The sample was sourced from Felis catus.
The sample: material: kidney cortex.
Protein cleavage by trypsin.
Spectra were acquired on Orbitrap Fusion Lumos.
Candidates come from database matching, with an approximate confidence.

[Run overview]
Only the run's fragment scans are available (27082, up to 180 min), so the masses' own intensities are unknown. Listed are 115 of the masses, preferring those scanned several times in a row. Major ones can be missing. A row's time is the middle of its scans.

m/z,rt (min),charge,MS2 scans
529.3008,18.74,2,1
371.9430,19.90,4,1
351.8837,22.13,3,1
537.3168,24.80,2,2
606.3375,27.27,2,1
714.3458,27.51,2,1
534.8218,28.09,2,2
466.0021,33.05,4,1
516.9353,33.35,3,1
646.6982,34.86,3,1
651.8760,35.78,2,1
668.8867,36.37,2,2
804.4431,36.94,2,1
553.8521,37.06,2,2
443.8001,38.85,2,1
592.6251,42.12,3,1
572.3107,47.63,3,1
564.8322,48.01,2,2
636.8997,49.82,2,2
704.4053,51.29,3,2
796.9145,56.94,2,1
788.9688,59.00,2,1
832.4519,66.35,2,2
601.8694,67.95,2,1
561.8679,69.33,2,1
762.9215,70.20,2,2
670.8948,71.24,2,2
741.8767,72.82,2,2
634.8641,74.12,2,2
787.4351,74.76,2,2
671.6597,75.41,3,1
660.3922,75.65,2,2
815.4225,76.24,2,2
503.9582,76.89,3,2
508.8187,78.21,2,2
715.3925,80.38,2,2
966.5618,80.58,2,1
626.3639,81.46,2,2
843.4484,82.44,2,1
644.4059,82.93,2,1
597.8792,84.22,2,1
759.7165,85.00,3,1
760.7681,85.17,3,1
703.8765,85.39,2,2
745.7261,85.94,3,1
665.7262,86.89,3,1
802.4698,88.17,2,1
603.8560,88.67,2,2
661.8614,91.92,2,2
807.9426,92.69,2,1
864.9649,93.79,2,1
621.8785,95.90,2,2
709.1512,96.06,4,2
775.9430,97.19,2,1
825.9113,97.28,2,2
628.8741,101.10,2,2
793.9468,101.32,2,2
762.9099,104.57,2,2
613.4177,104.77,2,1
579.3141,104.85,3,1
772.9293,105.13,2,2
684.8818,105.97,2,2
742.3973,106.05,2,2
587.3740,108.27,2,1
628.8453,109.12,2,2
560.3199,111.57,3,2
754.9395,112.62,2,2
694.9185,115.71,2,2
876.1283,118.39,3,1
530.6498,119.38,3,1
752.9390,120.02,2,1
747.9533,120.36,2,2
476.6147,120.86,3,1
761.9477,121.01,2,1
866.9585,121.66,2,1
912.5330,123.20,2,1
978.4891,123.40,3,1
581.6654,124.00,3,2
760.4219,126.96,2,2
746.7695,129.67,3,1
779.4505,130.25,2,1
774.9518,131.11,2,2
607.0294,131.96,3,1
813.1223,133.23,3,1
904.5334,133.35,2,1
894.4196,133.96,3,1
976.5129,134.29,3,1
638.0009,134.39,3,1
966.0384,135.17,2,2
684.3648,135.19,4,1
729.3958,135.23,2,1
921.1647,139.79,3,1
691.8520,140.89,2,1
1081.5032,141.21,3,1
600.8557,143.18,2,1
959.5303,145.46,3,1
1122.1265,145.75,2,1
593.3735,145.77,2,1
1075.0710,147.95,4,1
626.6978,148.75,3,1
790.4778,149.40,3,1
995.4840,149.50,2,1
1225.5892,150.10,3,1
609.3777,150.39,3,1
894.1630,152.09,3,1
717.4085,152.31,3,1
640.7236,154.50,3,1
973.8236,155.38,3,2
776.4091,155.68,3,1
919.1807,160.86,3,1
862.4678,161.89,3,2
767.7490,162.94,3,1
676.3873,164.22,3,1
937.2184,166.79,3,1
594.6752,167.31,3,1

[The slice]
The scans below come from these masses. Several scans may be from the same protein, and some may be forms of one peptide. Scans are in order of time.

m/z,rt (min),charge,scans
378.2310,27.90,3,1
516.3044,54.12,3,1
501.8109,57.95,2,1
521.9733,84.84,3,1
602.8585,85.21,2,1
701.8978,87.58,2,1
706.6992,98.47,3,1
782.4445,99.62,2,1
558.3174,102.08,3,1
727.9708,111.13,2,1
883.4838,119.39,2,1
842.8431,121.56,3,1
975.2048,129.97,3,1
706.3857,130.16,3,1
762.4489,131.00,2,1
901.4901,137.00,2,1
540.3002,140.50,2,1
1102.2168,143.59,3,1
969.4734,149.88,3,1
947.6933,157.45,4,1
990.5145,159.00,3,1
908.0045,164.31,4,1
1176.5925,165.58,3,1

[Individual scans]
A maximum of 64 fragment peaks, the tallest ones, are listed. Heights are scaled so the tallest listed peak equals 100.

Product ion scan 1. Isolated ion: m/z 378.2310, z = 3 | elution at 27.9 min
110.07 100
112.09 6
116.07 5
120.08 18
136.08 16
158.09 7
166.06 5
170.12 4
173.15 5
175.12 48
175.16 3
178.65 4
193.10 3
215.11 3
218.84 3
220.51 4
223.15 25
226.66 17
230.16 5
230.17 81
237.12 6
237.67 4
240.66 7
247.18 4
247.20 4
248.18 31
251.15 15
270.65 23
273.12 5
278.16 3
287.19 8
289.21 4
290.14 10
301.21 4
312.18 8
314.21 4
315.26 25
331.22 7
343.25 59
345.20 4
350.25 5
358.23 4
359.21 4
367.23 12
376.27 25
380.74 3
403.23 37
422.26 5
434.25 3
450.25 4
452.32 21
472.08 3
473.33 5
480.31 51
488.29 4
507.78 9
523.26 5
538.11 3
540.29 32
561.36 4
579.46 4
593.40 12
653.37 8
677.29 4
Peptide call: [TMT6plex]-IHIHIDR, firm, 99%
Protein: Phospholipid/glycerol acyltransferase domain-containing protein (AGPAT5, A0ABI7VVJ4)
Annotation: 110.07 -> H immonium | 230.17 -> tag ion | 343.25 -> b1 | 480.31 -> b2 | 175.12 -> y1 | 403.23 -> y3 | 540.29 -> y4 | 315.26 -> a1 | 223.15 -> HI-CO internal | 270.65 -> y4++ | 452.32 -> a2 | 251.15 -> HI internal | 593.40 -> b3 | 290.14 -> y2 | 653.37 -> y5 | 158.09 -> y1-NH3 | 240.66 -> b2++ | 112.09 -> R-NH3 immonium | 523.26 -> y4-NH3 | 273.12 -> y2-NH3

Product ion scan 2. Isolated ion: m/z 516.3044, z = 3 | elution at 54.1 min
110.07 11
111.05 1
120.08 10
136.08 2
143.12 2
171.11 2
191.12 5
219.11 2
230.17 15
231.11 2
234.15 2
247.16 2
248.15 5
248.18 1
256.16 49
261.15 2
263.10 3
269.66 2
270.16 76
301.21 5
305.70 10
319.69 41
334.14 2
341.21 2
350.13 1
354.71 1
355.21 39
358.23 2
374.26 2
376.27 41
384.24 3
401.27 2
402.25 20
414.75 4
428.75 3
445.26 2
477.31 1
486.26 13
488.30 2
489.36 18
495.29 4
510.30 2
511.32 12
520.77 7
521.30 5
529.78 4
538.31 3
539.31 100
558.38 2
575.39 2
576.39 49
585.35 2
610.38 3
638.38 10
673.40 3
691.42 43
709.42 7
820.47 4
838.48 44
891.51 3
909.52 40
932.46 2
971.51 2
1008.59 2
Peptide call: [TMT6plex]-ATHVAFDSLK[TMT6plex], firm, 99%
Protein: Phospholipid/glycerol acyltransferase domain-containing protein (AGPAT5, A0ABI7VVJ4)
Annotation: 539.31 -> b3 | 270.16 -> b3++ | 576.39 -> y3 | 838.48 -> y5 | 691.42 -> y4 | 376.27 -> y1 | 319.69 -> b4++ | 909.52 -> y6 | 355.21 -> b5++ | 402.25 -> b2 | 489.36 -> y2 | 230.17 -> tag ion | 486.26 -> b7++ | 511.32 -> a3 | 110.07 -> H immonium | 638.38 -> b4 | 120.08 -> F immonium | 709.42 -> b5 | 520.77 -> b8-H2O++ | 521.30 -> b3-H2O | 191.12 -> AF-CO internal | 301.21 -> b1 | 820.47 -> y5-H2O | 529.78 -> b8++ | 263.10 -> FD internal | 384.24 -> b2-H2O | 673.40 -> y4-H2O | 428.75 -> b6++ | 610.38 -> a4 | 891.51 -> y6-H2O | 1008.59 -> y7 | 219.11 -> AF internal | 334.14 -> AFD internal | 261.15 -> b3-H2O++ | 510.30 -> precursor-H2O+++ | 558.38 -> y3-H2O | 374.26 -> a2 | 171.11 -> VA internal | 143.12 -> VA-CO internal | 971.51 -> b7 | 350.13 -> FDS internal

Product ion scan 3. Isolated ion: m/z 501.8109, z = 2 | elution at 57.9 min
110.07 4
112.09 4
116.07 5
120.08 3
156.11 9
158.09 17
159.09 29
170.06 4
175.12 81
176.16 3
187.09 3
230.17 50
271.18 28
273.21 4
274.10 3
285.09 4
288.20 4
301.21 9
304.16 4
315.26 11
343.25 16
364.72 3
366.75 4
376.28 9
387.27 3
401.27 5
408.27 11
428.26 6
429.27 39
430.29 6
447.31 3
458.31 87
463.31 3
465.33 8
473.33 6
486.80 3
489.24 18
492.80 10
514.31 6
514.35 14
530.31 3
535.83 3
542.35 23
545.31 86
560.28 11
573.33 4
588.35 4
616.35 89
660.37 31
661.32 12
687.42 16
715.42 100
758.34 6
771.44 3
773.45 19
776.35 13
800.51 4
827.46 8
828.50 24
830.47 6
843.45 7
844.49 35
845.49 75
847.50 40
Peptide call: [TMT6plex]-LSDAVLR, firm, 99%
Protein: ATP-dependent (S)-NAD(P)H-hydrate dehydratase (CARKD, A0ABI7WHA6)
Annotation: 715.42 -> b5 | 616.35 -> b4 | 458.31 -> y4 | 545.31 -> b3 | 175.12 -> y1 | 230.17 -> tag ion | 660.37 -> y6 | 271.18 -> y2-NH3 | 828.50 -> b6 | 158.09 -> y1-NH3 | 343.25 -> b1 | 687.42 -> a5 | 315.26 -> a1 | 492.80 -> precursor-H2O++ | 430.29 -> b2 | 573.33 -> y5 | 288.20 -> y2 | 800.51 -> a6 | 588.35 -> a4 | 112.09 -> R-NH3 immonium | 387.27 -> y3 | 274.10 -> SDA internal

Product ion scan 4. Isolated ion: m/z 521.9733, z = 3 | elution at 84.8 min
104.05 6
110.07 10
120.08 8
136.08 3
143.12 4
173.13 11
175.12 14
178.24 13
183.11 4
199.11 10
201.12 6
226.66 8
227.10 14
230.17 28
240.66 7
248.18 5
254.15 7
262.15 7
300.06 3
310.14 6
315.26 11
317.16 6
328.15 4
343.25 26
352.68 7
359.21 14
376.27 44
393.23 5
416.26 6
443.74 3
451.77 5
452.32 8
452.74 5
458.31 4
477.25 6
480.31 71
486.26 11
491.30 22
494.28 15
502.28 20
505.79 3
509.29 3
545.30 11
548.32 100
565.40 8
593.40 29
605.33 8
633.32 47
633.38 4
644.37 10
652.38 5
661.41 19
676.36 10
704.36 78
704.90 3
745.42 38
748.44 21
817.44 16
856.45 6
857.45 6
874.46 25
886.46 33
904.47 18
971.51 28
Peptide call: [TMT6plex]-IHLPETVEQLR, firm, 99%
Protein: Calcium/calmodulin dependent serine protein kinase (CASK, A0ABI7VTE8)
Annotation: 480.31 -> b2 | 745.42 -> y6 | 593.40 -> b3 | 971.51 -> y8 | 230.17 -> tag ion | 343.25 -> b1 | 874.46 -> y7 | 175.12 -> y1 | 545.30 -> y4 | 486.26 -> y8++ | 315.26 -> a1 | 110.07 -> H immonium | 644.37 -> y5 | 452.32 -> a2 | 565.40 -> a3 | 240.66 -> b2++ | 416.26 -> y3 | 477.25 -> y8-H2O++ | 856.45 -> y7-H2O | 310.14 -> PET-H2O internal | 451.77 -> b6-H2O++ | 328.15 -> PET internal

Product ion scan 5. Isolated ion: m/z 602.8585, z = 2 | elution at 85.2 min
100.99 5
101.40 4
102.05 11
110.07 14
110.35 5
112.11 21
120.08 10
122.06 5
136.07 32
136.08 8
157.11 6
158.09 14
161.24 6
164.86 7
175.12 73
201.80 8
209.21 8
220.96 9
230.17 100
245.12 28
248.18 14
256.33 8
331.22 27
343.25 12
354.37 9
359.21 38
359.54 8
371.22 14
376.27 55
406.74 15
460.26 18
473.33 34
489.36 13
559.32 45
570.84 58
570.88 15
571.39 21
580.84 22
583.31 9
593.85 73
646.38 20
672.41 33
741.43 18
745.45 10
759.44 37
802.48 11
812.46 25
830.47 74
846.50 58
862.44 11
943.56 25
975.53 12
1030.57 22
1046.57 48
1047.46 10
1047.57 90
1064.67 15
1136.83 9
Peptide call: [TMT6plex]-ETVLSALSR, firm, 99%
Protein: BRO1 domain-containing protein (PDCD6IP, A0ABI7WEA7)
Annotation: 230.17 -> tag ion | 830.47 -> b6 | 593.85 -> precursor-H2O++ | 175.12 -> y1 | 846.50 -> y8 | 559.32 -> b3 | 359.21 -> b1 | 759.44 -> b5 | 672.41 -> b4 | 245.12 -> y2-NH3 | 331.22 -> a1 | 943.56 -> b7 | 812.46 -> b6-H2O | 646.38 -> y6 | 460.26 -> b2 | 741.43 -> b5-H2O | 158.09 -> y1-NH3 | 802.48 -> a6 | 102.05 -> E immonium | 745.45 -> y7 | 157.11 -> y1-H2O

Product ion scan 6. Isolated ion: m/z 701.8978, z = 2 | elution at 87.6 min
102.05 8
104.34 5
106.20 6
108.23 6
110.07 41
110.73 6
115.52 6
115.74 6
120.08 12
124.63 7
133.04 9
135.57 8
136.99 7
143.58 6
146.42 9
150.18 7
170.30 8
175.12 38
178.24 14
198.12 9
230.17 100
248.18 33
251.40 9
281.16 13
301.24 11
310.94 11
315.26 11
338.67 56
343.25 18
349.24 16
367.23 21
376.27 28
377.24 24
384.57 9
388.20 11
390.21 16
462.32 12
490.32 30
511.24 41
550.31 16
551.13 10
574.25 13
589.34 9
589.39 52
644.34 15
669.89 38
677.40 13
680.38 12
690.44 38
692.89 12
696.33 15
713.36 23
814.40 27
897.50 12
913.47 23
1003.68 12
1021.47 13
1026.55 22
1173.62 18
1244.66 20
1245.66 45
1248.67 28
Peptide call: [TMT6plex]-FLVTPPEGSAR, firm, 99%
Protein: Microtubule associated protein 7 (MAP7, A0ABI7WUP8)
Annotation: 230.17 -> tag ion | 589.39 -> b3 | 175.12 -> y1 | 690.44 -> b4 | 490.32 -> b2 | 814.40 -> y8 | 377.24 -> b1 | 713.36 -> y7 | 913.47 -> y9 | 1026.55 -> y10 | 349.24 -> a1 | 390.21 -> y4 | 696.33 -> y7-NH3 | 462.32 -> a2 | 692.89 -> precursor-H2O++ | 120.08 -> F immonium | 102.05 -> E immonium

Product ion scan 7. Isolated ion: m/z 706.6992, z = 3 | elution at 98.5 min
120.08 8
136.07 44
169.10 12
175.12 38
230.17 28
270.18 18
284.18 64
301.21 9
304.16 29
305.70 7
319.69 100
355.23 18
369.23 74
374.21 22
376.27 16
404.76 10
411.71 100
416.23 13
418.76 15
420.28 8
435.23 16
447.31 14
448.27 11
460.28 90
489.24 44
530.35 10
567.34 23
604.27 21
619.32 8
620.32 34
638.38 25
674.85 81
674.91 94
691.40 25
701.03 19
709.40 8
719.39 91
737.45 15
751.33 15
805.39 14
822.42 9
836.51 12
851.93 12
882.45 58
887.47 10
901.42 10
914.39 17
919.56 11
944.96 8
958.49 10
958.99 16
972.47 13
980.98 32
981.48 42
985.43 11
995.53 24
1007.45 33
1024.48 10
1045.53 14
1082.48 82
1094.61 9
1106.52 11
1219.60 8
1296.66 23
Peptide call: [TMT6plex]-GEFGVYLVSDGSSRPYR, firm, 99%
Protein: NADH dehydrogenase [ubiquinone] iron-sulfur protein 2, mitochondrial (NDUFS2, A0ABI7XZL4)
Annotation: 411.71 -> y7++ | 719.39 -> b5 | 882.45 -> b6 | 136.07 -> Y immonium | 175.12 -> y1 | 620.32 -> b4 | 1007.45 -> y9-NH3 | 230.17 -> tag ion | 691.40 -> a5 | 995.53 -> b7 | 1296.66 -> b10 | 701.03 -> precursor-NH3+++ | 435.23 -> y3 | 805.39 -> y7-NH3 | 416.23 -> b2 | 851.93 -> y15++ | 1106.52 -> y10-NH3 | 1024.48 -> y9 | 822.42 -> y7 | 1094.61 -> b8 | 1219.60 -> y11-NH3 | 120.08 -> F immonium

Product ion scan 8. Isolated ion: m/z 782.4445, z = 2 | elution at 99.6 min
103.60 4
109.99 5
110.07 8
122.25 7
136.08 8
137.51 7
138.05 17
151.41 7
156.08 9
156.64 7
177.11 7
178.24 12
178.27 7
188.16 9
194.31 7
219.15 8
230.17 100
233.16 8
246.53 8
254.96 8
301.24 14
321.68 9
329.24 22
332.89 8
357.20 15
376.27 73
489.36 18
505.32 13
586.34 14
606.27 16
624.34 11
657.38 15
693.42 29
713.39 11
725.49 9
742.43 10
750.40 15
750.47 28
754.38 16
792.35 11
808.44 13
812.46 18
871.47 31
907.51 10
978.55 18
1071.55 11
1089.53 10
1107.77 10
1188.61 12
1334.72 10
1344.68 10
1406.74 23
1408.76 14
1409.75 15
Peptide call: [TMT6plex]-VQEAVDSMVK[TMT6plex], firm, 99%
Protein: Protein FAM136A (FAM136A, A0ABI7X973)
Annotation: 230.17 -> tag ion | 376.27 -> y1 | 871.47 -> b6 | 693.42 -> y4 | 329.24 -> b1 | 978.55 -> y7 | 657.38 -> b4 | 586.34 -> b3 | 301.24 -> a1 | 808.44 -> y5 | 1188.61 -> b9 | 907.51 -> y6 | 1089.53 -> b8

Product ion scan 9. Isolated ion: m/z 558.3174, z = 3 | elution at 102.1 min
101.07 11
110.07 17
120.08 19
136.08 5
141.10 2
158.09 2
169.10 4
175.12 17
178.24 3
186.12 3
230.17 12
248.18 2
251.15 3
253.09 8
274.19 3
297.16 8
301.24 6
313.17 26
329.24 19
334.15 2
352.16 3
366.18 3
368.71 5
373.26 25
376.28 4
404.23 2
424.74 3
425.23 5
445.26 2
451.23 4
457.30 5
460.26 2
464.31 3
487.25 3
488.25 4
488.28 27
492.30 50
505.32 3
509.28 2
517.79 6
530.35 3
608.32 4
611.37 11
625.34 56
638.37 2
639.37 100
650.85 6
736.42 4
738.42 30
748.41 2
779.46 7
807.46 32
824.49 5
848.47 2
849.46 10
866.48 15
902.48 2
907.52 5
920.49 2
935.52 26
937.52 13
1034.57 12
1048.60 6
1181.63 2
Peptide call: [TMT6plex]-VYFPAQIHDVVR, firm, 99%
Protein: Neutral cholesterol ester hydrolase 1 (NCEH1, A0ABI7WPK8)
Annotation: 639.37 -> b3 | 625.34 -> y5 | 492.30 -> b2 | 807.46 -> b5 | 738.42 -> y6 | 488.28 -> y4 | 313.17 -> y5++ | 935.52 -> b6 | 373.26 -> y3 | 329.24 -> b1 | 120.08 -> F immonium | 175.12 -> y1 | 110.07 -> H immonium | 866.48 -> y7 | 937.52 -> y8 | 1034.57 -> y9 | 230.17 -> tag ion | 101.07 -> Q immonium | 611.37 -> a3 | 849.46 -> y7-NH3 | 253.09 -> HD internal | 297.16 -> PAQ internal | 779.46 -> a5 | 517.79 -> y9++ | 650.85 -> b9++ | 301.24 -> a1 | 1048.60 -> b7 | 425.23 -> y7-NH3++ | 136.08 -> Y immonium | 907.52 -> a6 | 169.10 -> PA internal | 608.32 -> y5-NH3 | 736.42 -> b4 | 451.23 -> HDVV internal | 352.16 -> HDV internal | 366.18 -> IHD internal | 464.31 -> a2 | 251.15 -> IH internal | 274.19 -> y2 | 424.74 -> y7-H2O++ | 848.47 -> y7-H2O | 141.10 -> PA-CO internal | 920.49 -> y8-NH3 | 158.09 -> y1-NH3 | 460.26 -> y8-H2O++ | 509.28 -> y9-NH3++ | 1181.63 -> y10

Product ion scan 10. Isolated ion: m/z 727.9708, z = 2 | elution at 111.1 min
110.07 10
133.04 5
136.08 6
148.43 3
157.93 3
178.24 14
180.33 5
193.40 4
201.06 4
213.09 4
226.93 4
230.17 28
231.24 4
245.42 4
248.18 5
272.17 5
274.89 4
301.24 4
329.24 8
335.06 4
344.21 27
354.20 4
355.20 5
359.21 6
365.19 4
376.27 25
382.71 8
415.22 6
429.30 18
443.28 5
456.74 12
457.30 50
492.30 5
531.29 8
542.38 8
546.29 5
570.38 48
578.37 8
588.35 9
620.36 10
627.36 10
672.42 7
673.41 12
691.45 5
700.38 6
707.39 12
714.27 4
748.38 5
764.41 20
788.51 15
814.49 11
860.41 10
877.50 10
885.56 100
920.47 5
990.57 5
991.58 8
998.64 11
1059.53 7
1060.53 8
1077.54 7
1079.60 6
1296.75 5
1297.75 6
Peptide call: [TMT6plex]-NIIPPLTTK[TMT6plex], firm, 99%
Protein: ATP-dependent (S)-NAD(P)H-hydrate dehydratase (CARKD, A0ABI7WHA6)
Annotation: 885.56 -> y6 | 457.30 -> b2 | 570.38 -> b3 | 230.17 -> tag ion | 344.21 -> b1 | 376.27 -> y1 | 429.30 -> a2 | 788.51 -> y5 | 998.64 -> y7 | 542.38 -> a3 | 578.37 -> y3 | 691.45 -> y4 | 443.28 -> y6++
Apparently also in the isolation window: [TMT6plex]-VYQSPDGTLLIHNLQPR, charge 3, m/z 727.41; its peaks: 272.17 -> y2 | 492.30 -> b2 | 620.36 -> b3 | 627.36 -> y5 | 707.39 -> b4 | 764.41 -> y6 | 877.50 -> y7 | 1077.54 -> b8

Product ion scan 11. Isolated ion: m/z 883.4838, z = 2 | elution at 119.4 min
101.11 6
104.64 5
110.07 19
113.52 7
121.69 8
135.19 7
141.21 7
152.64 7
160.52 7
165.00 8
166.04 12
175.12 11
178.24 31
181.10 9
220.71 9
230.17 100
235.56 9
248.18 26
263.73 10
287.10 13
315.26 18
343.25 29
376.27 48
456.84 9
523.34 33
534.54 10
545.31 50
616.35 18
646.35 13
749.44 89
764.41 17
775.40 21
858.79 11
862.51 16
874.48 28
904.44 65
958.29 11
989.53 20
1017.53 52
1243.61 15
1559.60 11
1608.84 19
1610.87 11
Peptide call: [TMT6plex]-ISDTEELPEFK[TMT6plex], firm, 99%
Protein: Phosphorylase b kinase regulatory subunit (PHKB, A0ABI7W7S7)
Annotation: 230.17 -> tag ion | 749.44 -> y4 | 904.44 -> b6 | 1017.53 -> b7 | 545.31 -> b3 | 376.27 -> y1 | 523.34 -> y2 | 343.25 -> b1 | 874.48 -> precursor-H2O++ | 775.40 -> b5 | 989.53 -> a7 | 315.26 -> a1 | 862.51 -> y5 | 646.35 -> b4

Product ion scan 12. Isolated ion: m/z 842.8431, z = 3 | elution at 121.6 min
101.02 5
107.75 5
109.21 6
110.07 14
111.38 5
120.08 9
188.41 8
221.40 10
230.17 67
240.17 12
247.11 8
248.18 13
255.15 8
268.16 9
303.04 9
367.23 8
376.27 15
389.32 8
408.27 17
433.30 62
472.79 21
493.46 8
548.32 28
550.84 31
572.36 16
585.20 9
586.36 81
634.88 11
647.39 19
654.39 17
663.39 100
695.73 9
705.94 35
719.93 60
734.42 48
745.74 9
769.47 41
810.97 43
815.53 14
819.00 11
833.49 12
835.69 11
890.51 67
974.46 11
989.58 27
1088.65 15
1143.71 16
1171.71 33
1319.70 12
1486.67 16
Peptide call: [TMT6plex]-IK[TMT6plex]DEVGAPGIVVGVSVDGK[TMT6plex], firm, 99%
Protein: Beta-lactamase-related domain-containing protein (LACTB, A0ABI7YUG0)
Annotation: 663.39 -> b9++ | 586.36 -> b7++ | 890.51 -> y7 | 230.17 -> tag ion | 433.30 -> y2 | 719.93 -> b10++ | 734.42 -> y5 | 769.47 -> b11++ | 1171.71 -> b7 | 550.84 -> b6++ | 548.32 -> y3 | 989.58 -> y8 | 472.79 -> b4++ | 647.39 -> y4 | 654.39 -> b9-H2O++ | 408.27 -> b3++ | 1143.71 -> a7 | 1088.65 -> y9 | 376.27 -> y1 | 815.53 -> b3 | 833.49 -> y6 | 634.88 -> b8++ | 819.00 -> b12++ | 268.16 -> PGI internal | 367.23 -> PGIV internal

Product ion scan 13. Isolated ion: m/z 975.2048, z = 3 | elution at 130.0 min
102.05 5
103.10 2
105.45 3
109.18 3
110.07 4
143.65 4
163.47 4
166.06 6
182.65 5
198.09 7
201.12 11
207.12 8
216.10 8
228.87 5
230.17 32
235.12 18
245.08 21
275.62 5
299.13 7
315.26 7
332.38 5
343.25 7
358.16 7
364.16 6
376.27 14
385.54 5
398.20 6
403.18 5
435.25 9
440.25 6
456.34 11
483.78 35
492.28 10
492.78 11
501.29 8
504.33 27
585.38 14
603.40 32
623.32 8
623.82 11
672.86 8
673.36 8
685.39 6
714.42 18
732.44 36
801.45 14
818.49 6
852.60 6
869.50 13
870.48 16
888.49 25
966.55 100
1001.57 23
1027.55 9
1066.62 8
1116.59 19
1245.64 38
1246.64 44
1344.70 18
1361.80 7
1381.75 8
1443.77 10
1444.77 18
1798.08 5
Peptide call: [TMT6plex]-LIEESSIDEVVVTNTVPHEVQK[TMT6plex], firm, 99%
Protein: Phosphoribosyl pyrophosphate synthetase associated protein 1 (PRPSAP1, A0ABI7Y9D8)
Annotation: 966.55 -> y6 | 1246.64 -> b9 iso1 | 1245.64 -> b9 | 732.44 -> y4 | 483.78 -> y6++ | 230.17 -> tag ion | 603.40 -> y3 | 504.33 -> y2 | 888.49 -> b6 | 1001.57 -> b7 | 245.08 -> DE internal | 1116.59 -> b8 | 235.12 -> PH internal | 1344.70 -> b10 | 714.42 -> b4 | 870.48 -> b6-H2O | 585.38 -> b3 | 376.27 -> y1 | 801.45 -> b5 | 869.50 -> y5 | 456.34 -> b2 | 201.12 -> SI internal | 1443.77 -> b11 | 435.25 -> y5++ | 216.10 -> TN internal | 1381.75 -> y10 | 207.12 -> PH-CO internal | 198.09 -> TN-H2O internal | 358.16 -> IDE internal | 343.25 -> b1 | 315.26 -> a1 | 364.16 -> PHE internal | 403.18 -> SSID internal | 102.05 -> E immonium | 110.07 -> H immonium

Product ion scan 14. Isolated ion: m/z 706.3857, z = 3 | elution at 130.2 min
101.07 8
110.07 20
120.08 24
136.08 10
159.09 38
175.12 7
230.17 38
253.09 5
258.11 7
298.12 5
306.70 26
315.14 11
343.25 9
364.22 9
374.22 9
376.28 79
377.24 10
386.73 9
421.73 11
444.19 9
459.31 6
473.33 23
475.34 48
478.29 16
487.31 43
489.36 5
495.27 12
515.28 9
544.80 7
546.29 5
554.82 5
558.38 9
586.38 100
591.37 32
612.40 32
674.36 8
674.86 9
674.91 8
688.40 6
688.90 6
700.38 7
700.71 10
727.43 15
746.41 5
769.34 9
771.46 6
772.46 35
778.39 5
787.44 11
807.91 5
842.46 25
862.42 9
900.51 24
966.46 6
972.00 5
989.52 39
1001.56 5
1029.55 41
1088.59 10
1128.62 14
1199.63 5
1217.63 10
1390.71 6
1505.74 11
Peptide call: [TMT6plex]-GSIVWQEVFDDHVK[TMT6plex], firm, 99%
Protein: Beta-hexosaminidase subunit beta (HEXB, P49614)
Annotation: 586.38 -> b4 | 376.28 -> y1 | 475.34 -> y2 | 487.31 -> b3 | 1029.55 -> b7 | 989.52 -> y6 | 159.09 -> W immonium | 230.17 -> tag ion | 772.46 -> b5 | 612.40 -> y3 | 306.70 -> y3++ | 842.46 -> y5 | 900.51 -> b6 | 120.08 -> F immonium | 110.07 -> H immonium | 727.43 -> y4 | 1128.62 -> b8 | 495.27 -> y6++ | 315.14 -> WQ internal | 421.73 -> y5++ | 1505.74 -> b11 | 1088.59 -> y7 | 700.71 -> precursor-NH3+++ | 1217.63 -> y8 | 364.22 -> y4++ | 374.22 -> b2 | 558.38 -> a4 | 444.19 -> WQE internal | 101.07 -> Q immonium | 700.38 -> precursor-H2O+++ | 258.11 -> QE internal | 544.80 -> y7++ | 1390.71 -> b10 | 459.31 -> a3 | 253.09 -> DH internal | 1199.63 -> y8-H2O | 1001.56 -> a7

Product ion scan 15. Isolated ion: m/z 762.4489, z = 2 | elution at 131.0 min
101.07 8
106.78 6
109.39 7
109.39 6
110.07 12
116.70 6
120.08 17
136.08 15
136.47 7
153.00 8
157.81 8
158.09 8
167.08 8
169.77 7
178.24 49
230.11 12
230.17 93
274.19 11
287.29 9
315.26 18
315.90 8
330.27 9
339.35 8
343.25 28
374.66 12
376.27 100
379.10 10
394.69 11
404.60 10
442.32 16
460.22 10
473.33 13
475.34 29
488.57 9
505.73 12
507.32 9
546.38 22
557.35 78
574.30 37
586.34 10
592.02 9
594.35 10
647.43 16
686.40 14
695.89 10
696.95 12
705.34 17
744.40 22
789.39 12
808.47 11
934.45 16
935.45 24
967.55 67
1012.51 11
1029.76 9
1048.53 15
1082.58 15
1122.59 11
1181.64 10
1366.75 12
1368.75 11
Peptide call: [TMT6plex]-LVDPLYSMK[TMT6plex], firm, 99%
Protein: Glucosamine-6-phosphate isomerase (GNPDA2, A0ABI7XUD9)
Annotation: 376.27 -> y1 | 230.17 -> tag ion | 557.35 -> b3 | 967.55 -> y6 | 343.25 -> b1 | 315.26 -> a1 | 442.32 -> b2 | 136.08 -> Y immonium | 1082.58 -> y7 | 594.35 -> y3 | 1181.64 -> y8 | 507.32 -> y2

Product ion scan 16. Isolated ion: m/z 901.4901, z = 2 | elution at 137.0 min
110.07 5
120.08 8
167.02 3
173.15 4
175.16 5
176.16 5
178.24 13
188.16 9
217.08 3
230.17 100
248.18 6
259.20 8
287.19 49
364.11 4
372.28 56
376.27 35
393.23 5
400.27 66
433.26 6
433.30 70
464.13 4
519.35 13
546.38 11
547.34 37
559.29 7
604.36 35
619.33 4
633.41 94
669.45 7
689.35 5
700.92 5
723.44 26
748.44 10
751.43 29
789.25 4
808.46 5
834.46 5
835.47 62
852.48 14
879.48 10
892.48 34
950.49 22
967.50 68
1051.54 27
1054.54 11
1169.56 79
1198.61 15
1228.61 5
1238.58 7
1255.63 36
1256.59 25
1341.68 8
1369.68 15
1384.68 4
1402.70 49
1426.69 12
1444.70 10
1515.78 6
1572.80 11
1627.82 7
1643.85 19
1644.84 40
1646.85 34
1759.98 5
Peptide call: [TMT6plex]-GIFGFTDSDSIGK[TMT6plex], firm, 99%
Protein: Tryptophan--tRNA ligase, cytoplasmic (WARS1, A0ABI7XNA1)
Annotation: 230.17 -> tag ion | 633.41 -> y4 | 1169.56 -> b9 | 433.30 -> y2 | 967.50 -> b7 | 400.27 -> b2 | 835.47 -> y6 | 372.28 -> a2 | 287.19 -> b1 | 1402.70 -> y11 | 547.34 -> b3 | 1255.63 -> y10 | 604.36 -> b4 | 376.27 -> y1 | 892.48 -> precursor-H2O++ | 751.43 -> b5 | 1051.54 -> y8 | 723.44 -> a5 | 1256.59 -> b10 | 950.49 -> y7 | 1198.61 -> y9 | 1369.68 -> b11 | 852.48 -> b6 | 519.35 -> a3 | 1426.69 -> b12 | 546.38 -> y3 | 1054.54 -> b8 | 748.44 -> y5 | 259.20 -> a1 | 120.08 -> F immonium | 1341.68 -> a11 | 1238.58 -> b10-H2O | 1515.78 -> y12 | 834.46 -> b6-H2O | 1384.68 -> y11-H2O | 217.08 -> TD internal

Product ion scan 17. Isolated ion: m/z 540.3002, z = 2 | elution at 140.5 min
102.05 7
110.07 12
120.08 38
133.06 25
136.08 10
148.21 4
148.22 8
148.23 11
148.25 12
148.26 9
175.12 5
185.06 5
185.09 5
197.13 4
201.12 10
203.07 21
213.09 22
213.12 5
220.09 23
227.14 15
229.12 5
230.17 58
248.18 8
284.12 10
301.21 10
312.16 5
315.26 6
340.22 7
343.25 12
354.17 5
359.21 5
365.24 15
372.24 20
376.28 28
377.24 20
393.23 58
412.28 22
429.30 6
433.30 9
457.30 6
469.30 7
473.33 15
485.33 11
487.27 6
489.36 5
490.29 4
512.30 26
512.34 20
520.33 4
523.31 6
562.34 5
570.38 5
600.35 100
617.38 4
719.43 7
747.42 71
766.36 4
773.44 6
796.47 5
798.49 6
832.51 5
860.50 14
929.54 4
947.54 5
Peptide call: [TMT6plex]-AAIDFLSN, firm, 99%
Protein: Heat shock protein family A (Hsp70) member 12B (HSPA12B, A0ABI8AJT4)
Annotation: 600.35 -> b4 | 747.42 -> b5 | 230.17 -> tag ion | 120.08 -> F immonium | 133.06 -> y1 | 220.09 -> y2 | 203.07 -> y2-NH3 | 372.24 -> b2 | 860.50 -> b6 | 485.33 -> b3 | 301.21 -> b1 | 719.43 -> a5 | 832.51 -> a6 | 947.54 -> b7

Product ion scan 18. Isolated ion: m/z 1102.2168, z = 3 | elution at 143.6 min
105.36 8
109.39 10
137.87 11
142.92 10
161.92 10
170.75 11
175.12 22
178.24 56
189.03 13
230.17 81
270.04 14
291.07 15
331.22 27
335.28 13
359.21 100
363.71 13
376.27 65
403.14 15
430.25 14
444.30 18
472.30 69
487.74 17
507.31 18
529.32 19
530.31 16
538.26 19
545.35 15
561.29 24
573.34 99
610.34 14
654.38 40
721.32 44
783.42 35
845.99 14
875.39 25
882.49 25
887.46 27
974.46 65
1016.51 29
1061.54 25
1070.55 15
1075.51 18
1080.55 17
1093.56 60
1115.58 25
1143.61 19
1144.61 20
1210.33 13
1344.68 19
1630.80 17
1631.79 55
Peptide call: [TMT6plex]-EAMC[Carbamidomethyl]PGVTGEDSSLLLATQVEGQATNLQR, good, 90%
Protein: Junction plakoglobin (JUP, A0ABI8A071)
Annotation: 359.21 -> b1 | 230.17 -> tag ion | 974.46 -> b7 | 721.32 -> b4 | 1016.51 -> y9 | 331.22 -> a1 | 887.46 -> y8 | 875.39 -> b6 | 1115.58 -> y10 | 561.29 -> b3 | 175.12 -> y1 | 1344.68 -> y12 | 1075.51 -> b8 | 530.31 -> y4 | 403.14 -> TGED internal | 430.25 -> b2

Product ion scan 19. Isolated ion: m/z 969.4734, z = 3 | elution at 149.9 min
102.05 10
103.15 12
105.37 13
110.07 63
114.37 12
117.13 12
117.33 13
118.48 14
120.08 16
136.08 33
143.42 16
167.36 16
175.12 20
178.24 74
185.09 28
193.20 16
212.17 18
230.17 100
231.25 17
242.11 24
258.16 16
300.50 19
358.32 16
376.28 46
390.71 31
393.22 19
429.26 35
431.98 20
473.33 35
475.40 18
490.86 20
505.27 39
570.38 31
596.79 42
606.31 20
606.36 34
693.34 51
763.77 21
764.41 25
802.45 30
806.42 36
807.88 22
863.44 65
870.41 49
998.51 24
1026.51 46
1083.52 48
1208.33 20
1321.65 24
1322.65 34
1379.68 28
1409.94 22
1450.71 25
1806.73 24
Peptide call: [TMT6plex]-DNFSIGYGPSSTAGPTC[Carbamidomethyl]SLLQEAFR at M+2, good, 90%
Protein: Beta-hexosaminidase subunit beta (HEXB, P49614)
Annotation: 230.17 -> tag ion | 863.44 -> b6 | 693.34 -> b4 | 1083.52 -> b8 | 1026.51 -> b7 | 806.42 -> b5 | 1322.65 -> y11 iso1 | 136.08 -> Y immonium | 998.51 -> a7 | 1321.65 -> y11 | 242.11 -> GPS internal | 175.12 -> y1 | 606.31 -> b3 | 393.22 -> y3 | 120.08 -> F immonium | 102.05 -> E immonium

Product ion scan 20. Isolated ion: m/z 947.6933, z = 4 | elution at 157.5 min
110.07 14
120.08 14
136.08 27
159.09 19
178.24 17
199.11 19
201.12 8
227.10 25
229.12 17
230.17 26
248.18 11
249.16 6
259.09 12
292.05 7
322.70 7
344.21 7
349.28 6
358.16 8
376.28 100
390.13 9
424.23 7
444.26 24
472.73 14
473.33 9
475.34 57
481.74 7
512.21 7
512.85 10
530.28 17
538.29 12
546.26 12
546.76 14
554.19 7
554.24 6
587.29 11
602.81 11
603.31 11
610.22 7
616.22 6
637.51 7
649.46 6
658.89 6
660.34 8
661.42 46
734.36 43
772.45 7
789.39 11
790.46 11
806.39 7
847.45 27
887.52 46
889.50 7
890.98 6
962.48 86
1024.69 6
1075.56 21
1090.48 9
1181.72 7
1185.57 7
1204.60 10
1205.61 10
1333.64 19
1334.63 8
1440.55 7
Peptide call: [TMT6plex]-NADGFIDLEEYIGDMYSHDGNADEPEWVK[TMT6plex], firm, 99%
Protein: Calumenin (CALU, A0ABI7WYY8)
Annotation: 376.28 -> y1 | 962.48 -> b7 | 475.34 -> y2 | 661.42 -> y3 | 887.52 -> y5 | 734.36 -> b5 | 136.08 -> Y immonium | 847.45 -> b6 | 230.17 -> tag ion | 227.10 -> EP internal | 444.26 -> y5++ | 1075.56 -> b8 | 159.09 -> W immonium | 199.11 -> EP-CO internal | 1333.64 -> b10 | 530.28 -> b3 | 229.12 -> ID internal | 120.08 -> F immonium | 110.07 -> H immonium | 259.09 -> EE internal | 587.29 -> b4 | 790.46 -> y4 | 1205.61 -> b9 iso1 | 1204.60 -> b9 | 201.12 -> ID-CO internal | 358.16 -> DLE internal | 772.45 -> y4-H2O | 322.70 -> y3-NH3++ | 344.21 -> b1

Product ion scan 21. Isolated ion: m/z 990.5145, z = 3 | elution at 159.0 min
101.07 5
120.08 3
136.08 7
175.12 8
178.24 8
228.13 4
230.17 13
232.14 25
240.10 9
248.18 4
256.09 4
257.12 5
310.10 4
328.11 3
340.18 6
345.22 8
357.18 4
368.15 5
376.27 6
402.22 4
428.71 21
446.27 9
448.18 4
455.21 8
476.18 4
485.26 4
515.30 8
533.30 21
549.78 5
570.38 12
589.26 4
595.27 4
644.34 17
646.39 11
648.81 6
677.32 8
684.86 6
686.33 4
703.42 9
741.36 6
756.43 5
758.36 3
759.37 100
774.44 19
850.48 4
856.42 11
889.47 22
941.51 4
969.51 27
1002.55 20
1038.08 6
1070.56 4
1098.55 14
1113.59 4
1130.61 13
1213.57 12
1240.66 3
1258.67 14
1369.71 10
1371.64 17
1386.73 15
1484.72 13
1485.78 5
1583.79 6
Peptide call: [TMT6plex]-DGLEDPLEDTGLVQQQLDQLSTIGR, firm, 99%
Protein: Importin N-terminal domain-containing protein (XPO7, A0ABI7ZA60)
Annotation: 759.37 -> b5 | 969.51 -> b7 | 232.14 -> y2 | 889.47 -> y8 | 533.30 -> y5 | 1002.55 -> y9 | 774.44 -> y7 | 1371.64 -> b11 | 644.34 -> b4 | 1386.73 -> y12 | 1098.55 -> b8 | 1258.67 -> y11 | 230.17 -> tag ion | 1130.61 -> y10 | 1484.72 -> b12 | 1213.57 -> b9 | 646.39 -> y6 | 856.42 -> b6 | 1369.71 -> y12-NH3 | 446.27 -> y4 | 515.30 -> b3 | 345.22 -> y3 | 175.12 -> y1 | 455.21 -> LEDP internal | 340.18 -> PLE internal | 1583.79 -> b13 | 684.86 -> y12-H2O++ | 741.36 -> b5-H2O | 101.07 -> Q immonium | 257.12 -> QQ internal | 756.43 -> y7-H2O | 941.51 -> a7 | 228.13 -> VQ internal | 402.22 -> b2 | 1113.59 -> y10-NH3 | 357.18 -> QLD internal | 1240.66 -> y11-H2O

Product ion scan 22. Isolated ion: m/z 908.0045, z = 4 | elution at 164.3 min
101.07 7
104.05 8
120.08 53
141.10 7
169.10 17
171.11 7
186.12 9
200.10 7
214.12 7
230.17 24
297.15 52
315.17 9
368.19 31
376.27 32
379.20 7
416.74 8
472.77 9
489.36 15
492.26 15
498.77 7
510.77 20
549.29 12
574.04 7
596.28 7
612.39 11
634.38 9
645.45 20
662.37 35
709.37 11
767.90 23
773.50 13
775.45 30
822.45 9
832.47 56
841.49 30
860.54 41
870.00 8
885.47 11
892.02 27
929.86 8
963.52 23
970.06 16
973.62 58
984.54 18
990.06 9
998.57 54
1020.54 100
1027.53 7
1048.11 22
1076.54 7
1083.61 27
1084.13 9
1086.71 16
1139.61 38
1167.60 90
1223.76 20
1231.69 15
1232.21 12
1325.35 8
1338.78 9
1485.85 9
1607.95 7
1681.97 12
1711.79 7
Peptide call: [TMT6plex]-FDGILGMGFPAQAVGGVTPVFDHILSQGVLK[TMT6plex], firm, 99%
Protein: renin (REN, A0ABI7Z074)
Annotation: 1020.54 -> b8 | 1167.60 -> b9 | 973.62 -> y7 | 832.47 -> b6 | 998.57 -> y17++ | 120.08 -> F immonium | 297.15 -> PAQ internal | 860.54 -> y6 | 1139.61 -> a9 | 662.37 -> b4 | 376.27 -> y1 | 368.19 -> PAQA internal | 775.45 -> b5 | 841.49 -> y13++ | 892.02 -> y14++ | 230.17 -> tag ion | 963.52 -> b7 | 1048.11 -> y18++ | 1223.76 -> y9 | 645.45 -> y4 | 169.10 -> PA internal | 1086.71 -> y8 | 970.06 -> y16++ | 492.26 -> b2 | 1231.69 -> y22++ | 489.36 -> y2 | 773.50 -> y5 | 549.29 -> b3 | 1681.97 -> y13 | 612.39 -> y9++ | 709.37 -> PVFDHI internal | 315.17 -> GGVT internal | 1338.78 -> y10 | 990.06 -> y17-NH3++ | 1485.85 -> y11 | 634.38 -> a4 | 104.05 -> M immonium | 596.28 -> PVFDH internal | 214.12 -> VGG internal | 171.11 -> GI internal | 200.10 -> AQ internal | 101.07 -> Q immonium | 141.10 -> PA-CO internal

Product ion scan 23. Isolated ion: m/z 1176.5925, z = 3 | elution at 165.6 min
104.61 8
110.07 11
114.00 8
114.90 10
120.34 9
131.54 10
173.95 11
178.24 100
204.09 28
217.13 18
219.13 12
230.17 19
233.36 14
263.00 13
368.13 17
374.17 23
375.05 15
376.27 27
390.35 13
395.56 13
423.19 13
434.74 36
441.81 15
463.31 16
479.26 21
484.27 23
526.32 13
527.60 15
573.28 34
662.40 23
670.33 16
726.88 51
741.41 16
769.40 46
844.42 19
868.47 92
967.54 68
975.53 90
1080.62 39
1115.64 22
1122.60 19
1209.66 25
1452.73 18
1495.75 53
Peptide call: no peptide assigned
Some peaks fit a peptide that may have been co-isolated: [TMT6plex]-DNNPVVVLENELM[Oxidation]YGVPFEFPSEAQSK[TMT6plex], charge 3, m/z 1176.27; its peaks: 376.27 -> y1 | 463.31 -> y2 | 573.28 -> b3 | 662.40 -> y4 | 769.40 -> b5 | 868.47 -> b6 | 967.54 -> b7 | 975.53 -> y7 | 1080.62 -> b8 | 1122.60 -> y8 | 1495.75 -> y11

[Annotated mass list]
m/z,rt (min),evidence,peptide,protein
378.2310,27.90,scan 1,[TMT6plex]-IHIHIDR,AGPAT5
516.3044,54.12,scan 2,[TMT6plex]-ATHVAFDSLK[TMT6plex],AGPAT5
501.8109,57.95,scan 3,[TMT6plex]-LSDAVLR,CARKD
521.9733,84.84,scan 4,[TMT6plex]-IHLPETVEQLR,CASK
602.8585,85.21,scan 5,[TMT6plex]-ETVLSALSR,PDCD6IP
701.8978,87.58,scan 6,[TMT6plex]-FLVTPPEGSAR,MAP7
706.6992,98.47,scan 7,[TMT6plex]-GEFGVYLVSDGSSRPYR,NDUFS2
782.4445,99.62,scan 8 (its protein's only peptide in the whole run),[TMT6plex]-VQEAVDSMVK[TMT6plex],FAM136A (rests on one peptide)
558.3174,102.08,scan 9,[TMT6plex]-VYFPAQIHDVVR,NCEH1
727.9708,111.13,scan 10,[TMT6plex]-NIIPPLTTK[TMT6plex],CARKD
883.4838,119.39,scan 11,[TMT6plex]-ISDTEELPEFK[TMT6plex],PHKB
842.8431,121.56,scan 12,[TMT6plex]-IK[TMT6plex]DEVGAPGIVVGVSVDGK[TMT6plex],LACTB
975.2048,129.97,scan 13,[TMT6plex]-LIEESSIDEVVVTNTVPHEVQK[TMT6plex],PRPSAP1
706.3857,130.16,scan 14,[TMT6plex]-GSIVWQEVFDDHVK[TMT6plex],HEXB
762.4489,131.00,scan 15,[TMT6plex]-LVDPLYSMK[TMT6plex],GNPDA2
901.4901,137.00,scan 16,[TMT6plex]-GIFGFTDSDSIGK[TMT6plex],WARS1
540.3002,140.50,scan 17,[TMT6plex]-AAIDFLSN,HSPA12B
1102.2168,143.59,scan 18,[TMT6plex]-EAMC[Carbamidomethyl]PGVTGEDSSLLLATQVEGQATNLQR,JUP
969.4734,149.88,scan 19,[TMT6plex]-DNFSIGYGPSSTAGPTC[Carbamidomethyl]SLLQEAFR at M+2,HEXB
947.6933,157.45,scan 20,[TMT6plex]-NADGFIDLEEYIGDMYSHDGNADEPEWVK[TMT6plex],CALU
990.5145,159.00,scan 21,[TMT6plex]-DGLEDPLEDTGLVQQQLDQLSTIGR,XPO7
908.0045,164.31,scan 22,[TMT6plex]-FDGILGMGFPAQAVGGVTPVFDHILSQGVLK[TMT6plex],REN
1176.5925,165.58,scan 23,no label,-

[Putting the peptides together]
- Scans 1 and 2: 2 peptides of Phospholipid/glycerol acyltransferase domain-containing protein (AGPAT5, A0ABI7VVJ4). These scans cover residues 210-219 and 259-265 of its 426 residues.
- Scans 3 and 10: 2 peptides of ATP-dependent (S)-NAD(P)H-hydrate dehydratase (CARKD, A0ABI7WHA6). These scans cover residues 30-38 and 184-190 of its 318 residues.
- Scans 14 and 19: 2 peptides of Beta-hexosaminidase subunit beta (HEXB, P49614). These scans cover residues 49-73 and 375-388 of its 531 residues.